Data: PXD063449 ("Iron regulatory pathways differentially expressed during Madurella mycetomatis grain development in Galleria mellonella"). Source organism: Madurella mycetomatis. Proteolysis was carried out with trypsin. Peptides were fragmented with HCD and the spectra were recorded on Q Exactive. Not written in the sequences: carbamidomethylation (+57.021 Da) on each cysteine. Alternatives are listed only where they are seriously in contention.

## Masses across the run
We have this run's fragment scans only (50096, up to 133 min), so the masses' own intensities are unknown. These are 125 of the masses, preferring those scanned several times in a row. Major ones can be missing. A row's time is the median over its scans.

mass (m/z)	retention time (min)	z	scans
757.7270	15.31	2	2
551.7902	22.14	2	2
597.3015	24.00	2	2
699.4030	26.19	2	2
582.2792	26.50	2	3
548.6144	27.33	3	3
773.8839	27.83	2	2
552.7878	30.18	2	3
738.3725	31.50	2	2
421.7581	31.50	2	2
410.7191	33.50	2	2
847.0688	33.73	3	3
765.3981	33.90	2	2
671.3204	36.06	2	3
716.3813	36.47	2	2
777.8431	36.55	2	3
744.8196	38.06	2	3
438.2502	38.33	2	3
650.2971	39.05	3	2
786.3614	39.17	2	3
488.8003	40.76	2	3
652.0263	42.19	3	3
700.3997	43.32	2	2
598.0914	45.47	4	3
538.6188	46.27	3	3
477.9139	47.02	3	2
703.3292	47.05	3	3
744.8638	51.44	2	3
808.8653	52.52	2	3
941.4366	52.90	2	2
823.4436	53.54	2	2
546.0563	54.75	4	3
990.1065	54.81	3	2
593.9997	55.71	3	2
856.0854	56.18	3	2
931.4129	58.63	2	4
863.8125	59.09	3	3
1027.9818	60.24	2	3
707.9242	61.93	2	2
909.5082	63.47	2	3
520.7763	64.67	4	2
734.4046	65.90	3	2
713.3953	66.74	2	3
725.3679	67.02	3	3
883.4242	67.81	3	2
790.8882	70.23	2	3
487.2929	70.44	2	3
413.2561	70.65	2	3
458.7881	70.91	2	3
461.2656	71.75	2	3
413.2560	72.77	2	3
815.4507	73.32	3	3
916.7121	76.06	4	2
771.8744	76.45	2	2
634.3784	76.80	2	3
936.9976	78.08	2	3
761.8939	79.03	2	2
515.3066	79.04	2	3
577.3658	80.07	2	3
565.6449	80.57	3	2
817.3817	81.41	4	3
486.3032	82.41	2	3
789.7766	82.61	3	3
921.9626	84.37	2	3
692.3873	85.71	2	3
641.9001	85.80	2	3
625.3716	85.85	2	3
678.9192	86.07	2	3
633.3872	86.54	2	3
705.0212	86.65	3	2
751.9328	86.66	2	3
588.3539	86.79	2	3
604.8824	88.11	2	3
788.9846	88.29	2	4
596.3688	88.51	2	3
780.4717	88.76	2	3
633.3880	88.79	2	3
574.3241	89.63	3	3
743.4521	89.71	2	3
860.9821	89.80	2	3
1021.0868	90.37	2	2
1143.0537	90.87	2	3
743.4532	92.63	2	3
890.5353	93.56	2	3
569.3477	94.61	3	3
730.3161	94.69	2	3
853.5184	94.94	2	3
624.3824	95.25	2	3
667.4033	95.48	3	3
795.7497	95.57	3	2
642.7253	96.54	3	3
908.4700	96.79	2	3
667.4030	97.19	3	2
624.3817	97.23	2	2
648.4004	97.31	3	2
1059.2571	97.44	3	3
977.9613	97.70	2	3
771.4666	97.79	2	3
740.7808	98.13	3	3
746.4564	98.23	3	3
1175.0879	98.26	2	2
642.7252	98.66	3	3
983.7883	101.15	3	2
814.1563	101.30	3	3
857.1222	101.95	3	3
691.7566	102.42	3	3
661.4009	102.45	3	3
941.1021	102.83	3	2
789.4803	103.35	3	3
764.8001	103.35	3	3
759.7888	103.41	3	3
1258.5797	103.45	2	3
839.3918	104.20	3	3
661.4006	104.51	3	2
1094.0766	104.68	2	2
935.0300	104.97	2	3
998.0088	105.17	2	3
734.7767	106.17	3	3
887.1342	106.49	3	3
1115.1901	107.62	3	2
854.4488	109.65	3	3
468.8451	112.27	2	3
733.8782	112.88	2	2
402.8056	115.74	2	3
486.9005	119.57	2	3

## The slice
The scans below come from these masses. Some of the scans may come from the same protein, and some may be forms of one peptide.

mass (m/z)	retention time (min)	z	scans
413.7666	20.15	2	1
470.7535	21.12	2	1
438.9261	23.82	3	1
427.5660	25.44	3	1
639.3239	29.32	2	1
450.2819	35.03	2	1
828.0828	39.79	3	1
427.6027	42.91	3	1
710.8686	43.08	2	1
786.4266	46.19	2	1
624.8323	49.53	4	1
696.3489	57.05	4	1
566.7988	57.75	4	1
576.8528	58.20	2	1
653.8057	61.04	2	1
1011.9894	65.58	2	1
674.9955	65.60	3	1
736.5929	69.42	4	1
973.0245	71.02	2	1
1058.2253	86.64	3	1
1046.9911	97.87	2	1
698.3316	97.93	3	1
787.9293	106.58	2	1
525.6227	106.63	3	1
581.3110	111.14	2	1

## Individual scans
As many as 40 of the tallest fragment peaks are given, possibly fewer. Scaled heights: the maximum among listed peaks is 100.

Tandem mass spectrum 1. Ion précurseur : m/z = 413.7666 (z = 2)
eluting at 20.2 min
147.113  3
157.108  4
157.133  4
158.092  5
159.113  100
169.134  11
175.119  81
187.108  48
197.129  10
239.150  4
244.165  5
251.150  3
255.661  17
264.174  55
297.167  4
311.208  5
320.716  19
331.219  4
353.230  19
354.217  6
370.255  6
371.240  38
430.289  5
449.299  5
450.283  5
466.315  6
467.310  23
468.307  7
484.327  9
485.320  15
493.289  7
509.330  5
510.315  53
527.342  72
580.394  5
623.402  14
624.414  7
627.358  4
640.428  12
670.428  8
Peptide: no reliable match

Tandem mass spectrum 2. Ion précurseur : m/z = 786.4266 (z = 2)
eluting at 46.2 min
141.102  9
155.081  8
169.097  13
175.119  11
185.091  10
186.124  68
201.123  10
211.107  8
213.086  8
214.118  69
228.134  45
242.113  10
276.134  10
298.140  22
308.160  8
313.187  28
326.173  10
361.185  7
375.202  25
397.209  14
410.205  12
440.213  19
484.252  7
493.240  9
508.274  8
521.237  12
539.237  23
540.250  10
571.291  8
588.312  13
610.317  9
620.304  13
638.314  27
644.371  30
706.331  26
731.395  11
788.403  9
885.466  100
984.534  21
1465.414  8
Peptide: NVVQFVPGSPAEVTK
Certainty: confident
Other contenders: none found
Fragment ions:
141.102: PA-CO internal
155.081: PG internal
169.097: PA internal
185.091: SP internal
186.124: a2
201.123: VT internal
214.118: b2
228.134: VQ internal
242.113: PGS internal
276.134: QF internal
298.140: PAE internal
313.187: b3
375.202: VQF internal
397.209: PAEV internal
410.205: PGSPA internal
484.252: y10-NH3++
571.291: b5-NH3
588.312: b5
644.371: y6
731.395: y7
788.403: y8
885.466: y9
984.534: y10

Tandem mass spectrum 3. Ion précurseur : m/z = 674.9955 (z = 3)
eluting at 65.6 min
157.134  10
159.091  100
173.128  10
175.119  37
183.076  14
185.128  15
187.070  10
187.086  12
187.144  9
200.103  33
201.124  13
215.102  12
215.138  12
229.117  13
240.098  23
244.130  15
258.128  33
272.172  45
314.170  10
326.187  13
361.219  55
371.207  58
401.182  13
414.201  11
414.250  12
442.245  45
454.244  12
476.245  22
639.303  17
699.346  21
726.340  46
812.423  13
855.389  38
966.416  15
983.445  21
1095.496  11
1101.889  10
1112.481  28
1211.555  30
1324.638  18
Peptide: AQVDVWIVEQESYDSVR
Certainty: confident
Other contenders: none found
Fragment ions:
159.091: imm. W
175.119: y1
183.076: b2-NH3
200.103: b2
201.124: VE-CO internal
215.102: VD internal
229.117: VE internal
314.170: VDV internal
361.219: y3
401.182: DVW internal
414.201: b4
476.245: y4
639.303: y5
699.346: b6
726.340: y6
812.423: b7
855.389: y7
966.416: y8-NH3
983.445: y8
1112.481: y9
1211.555: y10
1324.638: y11

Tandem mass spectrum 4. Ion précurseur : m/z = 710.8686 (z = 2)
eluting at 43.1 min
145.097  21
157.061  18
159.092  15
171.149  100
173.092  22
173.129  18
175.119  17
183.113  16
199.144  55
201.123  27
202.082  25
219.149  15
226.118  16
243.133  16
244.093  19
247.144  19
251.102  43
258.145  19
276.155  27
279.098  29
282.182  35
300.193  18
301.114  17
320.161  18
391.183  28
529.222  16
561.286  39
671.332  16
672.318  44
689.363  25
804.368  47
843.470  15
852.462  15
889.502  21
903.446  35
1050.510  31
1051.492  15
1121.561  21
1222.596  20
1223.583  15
Peptide: VVTAFVDQGLDEK
Certainty: confident
Other contenders: none found
Fragment ions:
145.097: TA-CO internal
171.149: a2
173.092: TA internal
173.129: VT-CO internal
183.113: VT-H2O internal
199.144: b2
201.123: VT internal
219.149: FV-CO internal
244.093: DQ internal
247.144: FV internal
258.145: y2-H2O
276.155: y2
282.182: b3-H2O
300.193: b3
301.114: DQG internal
320.161: TAF internal
391.183: y3
561.286: y5
671.332: y6-H2O
672.318: y6-NH3
804.368: y7
903.446: y8
1050.510: y9
1121.561: y10
1222.596: y11

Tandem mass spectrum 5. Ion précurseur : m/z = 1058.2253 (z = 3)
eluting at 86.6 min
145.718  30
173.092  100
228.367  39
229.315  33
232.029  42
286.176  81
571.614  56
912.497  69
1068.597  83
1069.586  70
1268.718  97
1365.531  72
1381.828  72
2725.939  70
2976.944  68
Peptide: TALITGSSSGLGQAASEQMLSLGVSHLIMGVR isolated at M+1
Certainty: tentative
Other contenders: none found
Fragment ions:
173.092: b2
286.176: b3
912.497: y8
1068.597: y10
1268.718: y12

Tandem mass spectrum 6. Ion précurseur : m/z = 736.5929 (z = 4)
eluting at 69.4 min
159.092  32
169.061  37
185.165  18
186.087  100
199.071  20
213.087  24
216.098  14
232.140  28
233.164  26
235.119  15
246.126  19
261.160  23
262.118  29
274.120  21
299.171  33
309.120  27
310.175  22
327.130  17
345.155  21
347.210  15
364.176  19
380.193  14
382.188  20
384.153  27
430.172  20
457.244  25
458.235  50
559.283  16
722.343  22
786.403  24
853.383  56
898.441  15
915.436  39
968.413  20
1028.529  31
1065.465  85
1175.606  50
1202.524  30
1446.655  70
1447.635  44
Peptide: ESQGGFLVNWELHPFHPDMYTPEGR
Certainty: fairly confident
Other contenders: none found
Fragment ions:
159.092: imm. W
186.087: QG internal
199.071: b2-H2O
213.087: PD internal
216.098: SQ internal
232.140: y2
233.164: FL-CO internal
235.119: HP internal
261.160: FL internal
262.118: GGF internal
327.130: b3-H2O
380.193: ELH internal
382.188: HPF internal
384.153: b4-H2O
430.172: NWE internal
458.235: y4
559.283: y5
722.343: y6
853.383: y7
968.413: y8
1065.465: y9
1202.524: y10
1446.655: y12

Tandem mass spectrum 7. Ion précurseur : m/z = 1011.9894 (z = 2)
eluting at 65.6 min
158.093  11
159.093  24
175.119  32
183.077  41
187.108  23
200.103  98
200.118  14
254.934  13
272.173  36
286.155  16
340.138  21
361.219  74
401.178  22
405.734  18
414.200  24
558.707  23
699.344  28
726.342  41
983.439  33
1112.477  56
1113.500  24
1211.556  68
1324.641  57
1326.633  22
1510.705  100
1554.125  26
Same neutral mass as scan 3, at another charge and at about the same time. The peaks in common include that scan's b6, y1, y3, y6, y8, y9, y10 and y11.
Peptide: AQVDVWIVEQESYDSVR
Certainty: confident
Other contenders: none found
Fragment ions:
158.093: y1-NH3
159.093: imm. W
175.119: y1
183.077: b2-NH3
187.108: SV internal
200.103: b2
286.155: VW internal
361.219: y3
414.200: b4
699.344: b6
726.342: y6
983.439: y8
1112.477: y9
1211.556: y10
1324.641: y11
1510.705: y12

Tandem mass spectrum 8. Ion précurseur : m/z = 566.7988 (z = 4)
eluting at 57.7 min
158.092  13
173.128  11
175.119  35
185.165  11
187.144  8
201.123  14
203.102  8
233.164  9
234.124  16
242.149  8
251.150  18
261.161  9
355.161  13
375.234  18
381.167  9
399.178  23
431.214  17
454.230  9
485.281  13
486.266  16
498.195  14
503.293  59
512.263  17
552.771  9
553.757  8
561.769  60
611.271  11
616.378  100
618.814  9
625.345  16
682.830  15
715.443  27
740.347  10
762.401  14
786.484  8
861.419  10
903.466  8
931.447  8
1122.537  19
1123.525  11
Peptide: NFHLIHSSADLENAVIQTVR
Certainty: confident
Other contenders: none found
Fragment ions:
158.092: y1-NH3
173.128: TV-CO internal
175.119: y1
201.123: TV internal
234.124: a2
242.149: IQ internal
251.150: HL internal
375.234: y3
381.167: b3-H2O
399.178: b3
485.281: y4-H2O
486.266: y4-NH3
503.293: y4
512.263: b4
552.771: b10-H2O++
561.769: b10++
616.378: y5
625.345: b5
682.830: b12++
715.443: y6
762.401: b6
786.484: y7
1122.537: b10

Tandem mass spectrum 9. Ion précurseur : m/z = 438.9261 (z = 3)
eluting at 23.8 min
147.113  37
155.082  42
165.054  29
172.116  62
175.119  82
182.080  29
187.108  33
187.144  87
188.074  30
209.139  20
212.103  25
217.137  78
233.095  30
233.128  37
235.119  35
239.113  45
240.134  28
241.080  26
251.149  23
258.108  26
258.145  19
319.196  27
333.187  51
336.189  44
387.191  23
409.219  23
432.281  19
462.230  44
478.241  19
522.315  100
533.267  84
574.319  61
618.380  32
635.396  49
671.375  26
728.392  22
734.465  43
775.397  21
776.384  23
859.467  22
Peptide: TLTQHVIPHIR
Certainty: fairly confident
Other contenders: none found
Fragment ions:
175.119: y1
187.144: a2
522.315: y4
618.380: y5-NH3
635.396: y5
734.465: y6

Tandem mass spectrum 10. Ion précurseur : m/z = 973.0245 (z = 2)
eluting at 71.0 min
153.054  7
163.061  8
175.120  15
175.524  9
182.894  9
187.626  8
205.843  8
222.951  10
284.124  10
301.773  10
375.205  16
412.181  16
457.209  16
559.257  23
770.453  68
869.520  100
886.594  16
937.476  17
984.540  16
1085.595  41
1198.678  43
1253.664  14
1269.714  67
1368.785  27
Peptide: EATAGFVAITDVPGNTLIR
Certainty: fairly confident
Other contenders: none found
Fragment ions:
175.120: y1
284.124: b3-H2O
375.205: AGFV internal
412.181: b5-H2O
770.453: y7
869.520: y8
984.540: y9
1085.595: y10
1198.678: y11
1269.714: y12
1368.785: y13

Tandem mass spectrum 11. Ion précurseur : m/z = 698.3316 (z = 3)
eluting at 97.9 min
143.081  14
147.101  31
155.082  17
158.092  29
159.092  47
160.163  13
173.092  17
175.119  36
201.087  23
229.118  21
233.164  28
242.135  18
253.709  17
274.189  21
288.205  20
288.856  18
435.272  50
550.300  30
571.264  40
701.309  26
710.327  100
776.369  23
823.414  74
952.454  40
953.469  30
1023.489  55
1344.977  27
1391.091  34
Peptide: NAWQAEIDAAAELCDFLR
Certainty: confident
Other contenders: none found
Fragment ions:
143.081: AA internal
158.092: a2
159.092: imm. W
173.092: AE-CO internal
175.119: y1
201.087: AE internal
229.118: ID internal
288.205: y2
435.272: y3
550.300: y4
571.264: b5
710.327: y5
823.414: y6
952.454: y7
1023.489: y8

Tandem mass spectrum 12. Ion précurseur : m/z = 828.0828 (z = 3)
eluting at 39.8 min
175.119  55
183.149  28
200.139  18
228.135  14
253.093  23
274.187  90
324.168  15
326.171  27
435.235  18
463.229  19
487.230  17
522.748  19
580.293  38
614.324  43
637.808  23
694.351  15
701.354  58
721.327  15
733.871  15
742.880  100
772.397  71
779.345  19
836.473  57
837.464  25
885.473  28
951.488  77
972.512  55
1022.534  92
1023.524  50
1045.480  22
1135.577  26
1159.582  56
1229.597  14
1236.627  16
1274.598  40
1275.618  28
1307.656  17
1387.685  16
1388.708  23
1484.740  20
Peptide: QVNPADHQTAIATYSLASPQDVR
Certainty: confident
Other contenders: none found
Fragment ions:
175.119: y1
200.139: a2
228.135: b2
253.093: DH internal
274.187: y2
324.168: b3-H2O
487.230: b9-H2O++
522.748: b10-H2O++
614.324: y5
701.354: y6
772.397: y7
885.473: y8
972.512: y9
1045.480: b10-NH3
1135.577: y10
1229.597: b12-NH3
1236.627: y11
1307.656: y12

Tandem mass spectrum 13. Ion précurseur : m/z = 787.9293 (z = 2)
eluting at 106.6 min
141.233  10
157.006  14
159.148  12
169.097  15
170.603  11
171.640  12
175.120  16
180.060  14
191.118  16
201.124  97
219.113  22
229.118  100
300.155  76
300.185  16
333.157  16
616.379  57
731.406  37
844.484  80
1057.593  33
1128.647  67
Peptide: DLAFANVLDALASVR
Certainty: confident
Other contenders: none found
Fragment ions:
175.120: y1
191.118: AF-CO internal
201.124: a2
219.113: AF internal
229.118: b2
300.155: b3
333.157: FAN internal
616.379: y6
731.406: y7
844.484: y8
1057.593: y10
1128.647: y11

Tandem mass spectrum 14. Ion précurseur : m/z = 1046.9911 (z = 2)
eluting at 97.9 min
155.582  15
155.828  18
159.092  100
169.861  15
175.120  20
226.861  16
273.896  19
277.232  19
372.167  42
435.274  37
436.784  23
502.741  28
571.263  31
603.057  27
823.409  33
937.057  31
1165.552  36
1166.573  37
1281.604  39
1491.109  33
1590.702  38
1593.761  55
Same neutral mass as scan 11, in a different charge state and at about the same time. The peaks in common include scan 11's b5, y1, y3 and y6.
Peptide: NAWQAEIDAAAELCDFLR
Certainty: fairly confident
Other contenders: none found
Fragment ions:
159.092: imm. W
175.120: y1
372.167: b3
435.274: y3
571.263: b5
823.409: y6
1593.761: y14

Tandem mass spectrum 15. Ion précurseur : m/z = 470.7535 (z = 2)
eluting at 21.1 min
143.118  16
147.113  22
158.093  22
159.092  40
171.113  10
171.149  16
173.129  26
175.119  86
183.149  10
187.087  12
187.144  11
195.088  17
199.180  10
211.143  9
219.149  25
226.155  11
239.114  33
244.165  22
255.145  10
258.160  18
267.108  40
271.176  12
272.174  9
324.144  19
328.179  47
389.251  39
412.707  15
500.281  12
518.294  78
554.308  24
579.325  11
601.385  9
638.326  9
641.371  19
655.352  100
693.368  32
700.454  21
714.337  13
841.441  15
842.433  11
Peptide: VWHETLR
Certainty: confident
Other contenders: none found
Fragment ions:
158.093: y1-NH3
159.092: imm. W
175.119: y1
239.114: HE-CO internal
258.160: a2
267.108: HE internal
271.176: y2-NH3
324.144: WH internal
328.179: y5++
389.251: y3
412.707: y6-NH3++
500.281: y4-H2O
518.294: y4
638.326: y5-NH3
655.352: y5

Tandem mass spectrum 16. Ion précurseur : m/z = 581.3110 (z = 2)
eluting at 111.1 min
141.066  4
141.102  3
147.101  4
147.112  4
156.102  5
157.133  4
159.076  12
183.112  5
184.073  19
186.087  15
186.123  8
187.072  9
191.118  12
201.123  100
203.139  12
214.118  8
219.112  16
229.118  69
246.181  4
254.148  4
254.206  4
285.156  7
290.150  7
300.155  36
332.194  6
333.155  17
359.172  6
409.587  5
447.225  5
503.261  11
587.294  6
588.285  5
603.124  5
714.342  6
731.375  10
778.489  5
Against scan 13, this peptide measures about 413.24 Da lighter. The peaks in common include that scan's b2 and b3. Shifted by that mass: that scan's y6 to 203.139 (y2 here).
Peptide: DLAFANVLDAL
Certainty: confident
Other contenders: none found
Fragment ions:
159.076: DA-CO internal
186.087: AN internal
186.123: NV-CO internal
187.072: DA internal
191.118: AF-CO internal
201.123: a2
203.139: y2
214.118: NV internal
219.112: AF internal
229.118: b2
285.156: ANV internal
290.150: AFA internal
300.155: b3
333.155: FAN internal
447.225: b4
714.342: b7-NH3
731.375: b7

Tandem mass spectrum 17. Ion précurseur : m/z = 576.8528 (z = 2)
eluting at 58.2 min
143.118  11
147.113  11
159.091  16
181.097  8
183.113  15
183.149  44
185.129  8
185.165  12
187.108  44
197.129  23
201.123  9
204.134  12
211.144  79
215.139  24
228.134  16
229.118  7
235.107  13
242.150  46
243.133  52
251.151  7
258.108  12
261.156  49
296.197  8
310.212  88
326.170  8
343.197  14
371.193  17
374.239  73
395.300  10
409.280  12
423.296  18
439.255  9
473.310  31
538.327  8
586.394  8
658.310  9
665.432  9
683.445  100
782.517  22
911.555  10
Peptide: GALEVPLVIGGK
Certainty: confident
Other contenders: none found
Fragment ions:
147.113: y1
183.149: PL-CO internal
185.129: AL internal
187.108: y2-NH3
197.129: VP internal
201.123: EV-CO internal
204.134: y2
211.144: PL internal
215.139: LE-CO internal
228.134: IGG internal
229.118: EV internal
242.150: b3
243.133: LE internal
261.156: y3
310.212: VPL internal
326.170: EVP internal
343.197: a4
371.193: b4
374.239: y4
409.280: VPLV internal
423.296: PLVI internal
439.255: LEVP internal
473.310: y5
586.394: y6
683.445: y7
782.517: y8
911.555: y9

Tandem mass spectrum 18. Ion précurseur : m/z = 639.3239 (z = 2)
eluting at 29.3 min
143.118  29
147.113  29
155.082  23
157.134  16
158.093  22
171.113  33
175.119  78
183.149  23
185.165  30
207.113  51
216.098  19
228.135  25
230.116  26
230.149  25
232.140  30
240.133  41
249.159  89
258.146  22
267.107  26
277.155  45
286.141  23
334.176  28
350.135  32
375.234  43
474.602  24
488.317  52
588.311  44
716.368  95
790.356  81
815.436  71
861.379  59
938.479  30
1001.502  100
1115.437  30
Peptide: LYGEVGAGVAEGR
Certainty: fairly confident
Other contenders: none found
Fragment ions:
143.118: VA-CO internal
158.093: y1-NH3
171.113: VA internal
175.119: y1
228.135: VGA internal
232.140: y2
249.159: a2
277.155: b2
286.141: GEV internal
334.176: b3
350.135: YGE internal
588.311: y6
716.368: y8
815.436: y9
1001.502: y11

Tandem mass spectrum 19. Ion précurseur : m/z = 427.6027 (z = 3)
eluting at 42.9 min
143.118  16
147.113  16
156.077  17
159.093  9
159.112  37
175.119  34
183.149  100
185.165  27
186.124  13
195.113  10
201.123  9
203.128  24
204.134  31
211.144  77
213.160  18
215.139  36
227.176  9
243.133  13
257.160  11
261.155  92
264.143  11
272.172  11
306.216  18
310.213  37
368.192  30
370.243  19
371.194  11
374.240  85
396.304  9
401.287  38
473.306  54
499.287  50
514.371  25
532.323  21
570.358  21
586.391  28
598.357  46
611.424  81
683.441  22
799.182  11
Relative to scan 17, the neutral mass is about 128.10 Da heavier. Recurring here: scan 17's y1, y2, y3, y4, y5, y6 and y7. Shifted by that mass: that scan's b3 to 370.243 (b4 here), b4 to 499.287 (b5 here).
Peptide: KGALEVPLVIGGK
Certainty: confident
Other contenders: none found
Fragment ions:
147.113: y1
186.124: b2
204.134: y2
257.160: b3
261.155: y3
310.213: VPL internal
370.243: b4
371.194: GALE internal
374.240: y4
473.306: y5
499.287: b5
570.358: a6
586.391: y6
598.357: b6
683.441: y7

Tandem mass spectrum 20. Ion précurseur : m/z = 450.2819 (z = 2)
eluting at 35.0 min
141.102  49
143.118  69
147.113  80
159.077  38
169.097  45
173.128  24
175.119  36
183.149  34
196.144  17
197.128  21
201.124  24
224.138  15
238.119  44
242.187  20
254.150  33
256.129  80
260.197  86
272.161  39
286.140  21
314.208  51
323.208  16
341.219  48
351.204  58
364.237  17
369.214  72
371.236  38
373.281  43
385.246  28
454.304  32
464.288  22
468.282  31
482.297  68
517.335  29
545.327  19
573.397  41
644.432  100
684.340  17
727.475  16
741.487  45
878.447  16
Peptide: ASPASILIK
Certainty: confident
Other contenders: none found
Fragment ions:
147.113: y1
159.077: b2
238.119: b3-H2O
242.187: y2-H2O
254.150: ASI-H2O internal
256.129: b3
260.197: y2
272.161: ASI internal
314.208: y6-NH3++
369.214: PASI internal
373.281: y3
385.246: ASIL internal
482.297: PASIL internal
573.397: y5
644.432: y6
741.487: y7

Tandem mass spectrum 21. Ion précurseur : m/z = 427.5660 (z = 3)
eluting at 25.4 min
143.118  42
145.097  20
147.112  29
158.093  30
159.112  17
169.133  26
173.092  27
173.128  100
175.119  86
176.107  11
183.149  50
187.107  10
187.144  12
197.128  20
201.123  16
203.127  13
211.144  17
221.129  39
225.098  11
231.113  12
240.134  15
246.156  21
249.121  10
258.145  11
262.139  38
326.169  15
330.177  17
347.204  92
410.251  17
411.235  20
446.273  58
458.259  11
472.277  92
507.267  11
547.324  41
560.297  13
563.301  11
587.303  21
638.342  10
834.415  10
Peptide: SIKEEFTVTAR
Certainty: confident
Other contenders: none found
Fragment ions:
145.097: TA-CO internal
158.093: y1-NH3
173.092: TA internal
173.128: a2
175.119: y1
201.123: b2
221.129: FT-CO internal
231.113: FT-H2O internal
240.134: KE-H2O internal
246.156: y2
249.121: FT internal
258.145: KE internal
330.177: y3-NH3
347.204: y3
446.273: y4
458.259: b4
547.324: y5
587.303: b5

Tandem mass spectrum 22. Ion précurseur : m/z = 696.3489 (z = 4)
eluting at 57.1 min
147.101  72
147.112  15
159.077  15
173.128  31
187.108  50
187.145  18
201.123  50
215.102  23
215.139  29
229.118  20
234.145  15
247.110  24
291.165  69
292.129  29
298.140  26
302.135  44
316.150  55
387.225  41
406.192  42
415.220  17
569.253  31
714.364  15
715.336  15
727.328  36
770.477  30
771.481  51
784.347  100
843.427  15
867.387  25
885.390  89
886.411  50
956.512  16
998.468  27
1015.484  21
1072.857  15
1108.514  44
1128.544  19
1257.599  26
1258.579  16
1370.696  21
Peptide: LSDVIDDAKNDKDLELLTGGTYDGSK
Certainty: confident
Other contenders: none found
Fragment ions:
147.112: y1
159.077: TG internal
173.128: a2
187.108: DV-CO internal
187.145: LT-CO internal
201.123: b2
215.102: DV internal
215.139: LT internal
229.118: ID internal
234.145: y2
291.165: y3
298.140: b3-H2O
302.135: SDV internal
316.150: b3
387.225: a4
406.192: y4
415.220: b4
569.253: y5
715.336: b13++
727.328: y7
784.347: y8
867.387: y9-H2O
885.390: y9
998.468: y10

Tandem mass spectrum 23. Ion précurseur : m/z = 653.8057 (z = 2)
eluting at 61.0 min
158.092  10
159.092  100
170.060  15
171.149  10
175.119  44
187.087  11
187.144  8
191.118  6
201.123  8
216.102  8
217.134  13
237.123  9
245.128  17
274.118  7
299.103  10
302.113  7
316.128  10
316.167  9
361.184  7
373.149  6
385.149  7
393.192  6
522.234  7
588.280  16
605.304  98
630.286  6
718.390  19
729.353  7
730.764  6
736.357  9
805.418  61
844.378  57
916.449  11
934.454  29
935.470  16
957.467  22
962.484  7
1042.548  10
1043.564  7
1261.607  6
Peptide: ADWESLPFADR
Certainty: confident
Other contenders: none found
Fragment ions:
158.092: y1-NH3
159.092: imm. W
175.119: y1
201.123: SL internal
217.134: PF-CO internal
245.128: PF internal
274.118: DW-CO internal
302.113: DW internal
316.128: WE internal
316.167: PFA internal
361.184: y3
373.149: b3
588.280: y5-NH3
605.304: y5
718.390: y6
805.418: y7
916.449: y8-H2O
934.454: y8

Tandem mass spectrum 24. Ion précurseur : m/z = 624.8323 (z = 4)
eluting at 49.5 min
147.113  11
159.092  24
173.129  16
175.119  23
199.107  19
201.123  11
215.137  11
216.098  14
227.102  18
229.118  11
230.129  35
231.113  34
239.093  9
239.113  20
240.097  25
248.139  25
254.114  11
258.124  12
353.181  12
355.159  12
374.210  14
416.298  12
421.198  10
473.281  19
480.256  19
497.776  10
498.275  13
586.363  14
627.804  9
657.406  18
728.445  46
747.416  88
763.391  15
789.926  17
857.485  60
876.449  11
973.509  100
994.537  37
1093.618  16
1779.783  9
Peptide: QQIQPWHPSSTLVHEAALAVQR
Certainty: confident
Other contenders: none found
Fragment ions:
159.092: imm. W
175.119: y1
215.137: TL internal
239.113: b2-H2O
240.097: b2-NH3
353.181: b3-NH3
421.198: PWH internal
473.281: y4
480.256: b4-H2O
497.776: y9++
498.275: b4
586.363: y5
657.406: y6
728.445: y7
747.416: y20+++
763.391: b6-H2O
789.926: y15++
857.485: y8
994.537: y9
1093.618: y10

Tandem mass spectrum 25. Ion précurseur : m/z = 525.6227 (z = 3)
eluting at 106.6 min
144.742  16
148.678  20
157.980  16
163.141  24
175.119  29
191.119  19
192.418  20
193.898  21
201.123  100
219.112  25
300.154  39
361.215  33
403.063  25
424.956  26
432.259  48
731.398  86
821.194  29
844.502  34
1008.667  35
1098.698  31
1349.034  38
Same neutral mass as scan 13, in a different charge state and at about the same time. Recurring here: that scan's b3, y1, y7 and y8.
Peptide: DLAFANVLDALASVR
Certainty: fairly confident
Other contenders: none found
Fragment ions:
175.119: y1
191.119: AF-CO internal
201.123: a2
219.112: AF internal
300.154: b3
361.215: y3
432.259: y4
731.398: y7
844.502: y8

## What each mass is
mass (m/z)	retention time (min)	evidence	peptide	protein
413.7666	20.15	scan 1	not assigned	-
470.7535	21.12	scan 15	VWHETLR	Retinol dehydrogenase 14 (A0A175VPI2)
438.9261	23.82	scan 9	TLTQHVIPHIR	Thioredoxin-like fold domain-containing protein (A0A175VTV0)
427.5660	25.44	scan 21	SIKEEFTVTAR	Multifunctional fusion protein (A0A175W9Z4)
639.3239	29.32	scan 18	LYGEVGAGVAEGR	Multifunctional fusion protein (A0A175W9Z4)
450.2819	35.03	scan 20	ASPASILIK	Retinol dehydrogenase 14 (A0A175VPI2)
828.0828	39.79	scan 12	QVNPADHQTAIATYSLASPQDVR	Multifunctional fusion protein (A0A175W9Z4)
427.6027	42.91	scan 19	KGALEVPLVIGGK	Multifunctional fusion protein (A0A175W9Z4)
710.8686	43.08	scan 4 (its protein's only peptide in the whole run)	VVTAFVDQGLDEK	uracil phosphoribosyltransferase (A0A175WFB7) (rests on one peptide)
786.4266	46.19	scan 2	NVVQFVPGSPAEVTK	Multifunctional fusion protein (A0A175W9Z4)
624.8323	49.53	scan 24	QQIQPWHPSSTLVHEAALAVQR	Thioredoxin-like fold domain-containing protein (A0A175VTV0)
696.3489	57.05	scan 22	LSDVIDDAKNDKDLELLTGGTYDGSK	Multifunctional fusion protein (A0A175W9Z4)
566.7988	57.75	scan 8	NFHLIHSSADLENAVIQTVR	Multifunctional fusion protein (A0A175W9Z4)
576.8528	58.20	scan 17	GALEVPLVIGGK	Multifunctional fusion protein (A0A175W9Z4)
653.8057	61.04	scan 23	ADWESLPFADR	Multifunctional fusion protein (A0A175W9Z4)
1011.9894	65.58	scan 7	AQVDVWIVEQESYDSVR	Retinol dehydrogenase 14 (A0A175VPI2)
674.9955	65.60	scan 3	AQVDVWIVEQESYDSVR	Retinol dehydrogenase 14 (A0A175VPI2)
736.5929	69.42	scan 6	ESQGGFLVNWELHPFHPDMYTPEGR	Retinol dehydrogenase 14 (A0A175VPI2)
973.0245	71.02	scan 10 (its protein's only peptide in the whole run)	EATAGFVAITDVPGNTLIR	P-loop containing nucleoside triphosphate hydrolase protein (A0A175VXS3) (rests on one peptide)
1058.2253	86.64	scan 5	TALITGSSSGLGQAASEQMLSLGVSHLIMGVR isolated at M+1 (uncertain)	Retinol dehydrogenase 14 (A0A175VPI2), if the peptide is right
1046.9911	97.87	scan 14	NAWQAEIDAAAELCDFLR	Multifunctional fusion protein (A0A175W9Z4)
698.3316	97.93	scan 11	NAWQAEIDAAAELCDFLR	Multifunctional fusion protein (A0A175W9Z4)
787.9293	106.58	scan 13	DLAFANVLDALASVR	Retinol dehydrogenase 14 (A0A175VPI2)
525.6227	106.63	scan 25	DLAFANVLDALASVR	Retinol dehydrogenase 14 (A0A175VPI2)
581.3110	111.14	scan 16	DLAFANVLDAL	Retinol dehydrogenase 14 (A0A175VPI2)

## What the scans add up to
- Scans 2, 8, 11, 12, 14, 17, 18, 19, 21, 22 and 23: 10 peptides of Multifunctional fusion protein (MMYC01_202841, A0A175W9Z4). These scans cover residues 78-90, 100-122, 133-143, 173-190, 277-291, 314-326, 341-360, 421-446 and 572-582 of its 590 residues.
- Scans 3, 6, 7, 13, 15, 16, 20 and 25: 6 peptides of Retinol dehydrogenase 14 (MMYC01_209895, A0A175VPI2). These scans cover residues 12-20, 90-106, 297-321 and 327-348 of its 356 residues. Scan 5 may belong here too.
- Scans 9 and 24: 2 peptides of Thioredoxin-like fold domain-containing protein (MMYC01_208507, A0A175VTV0). These scans cover residues 50-60 and 75-96 of its 216 residues.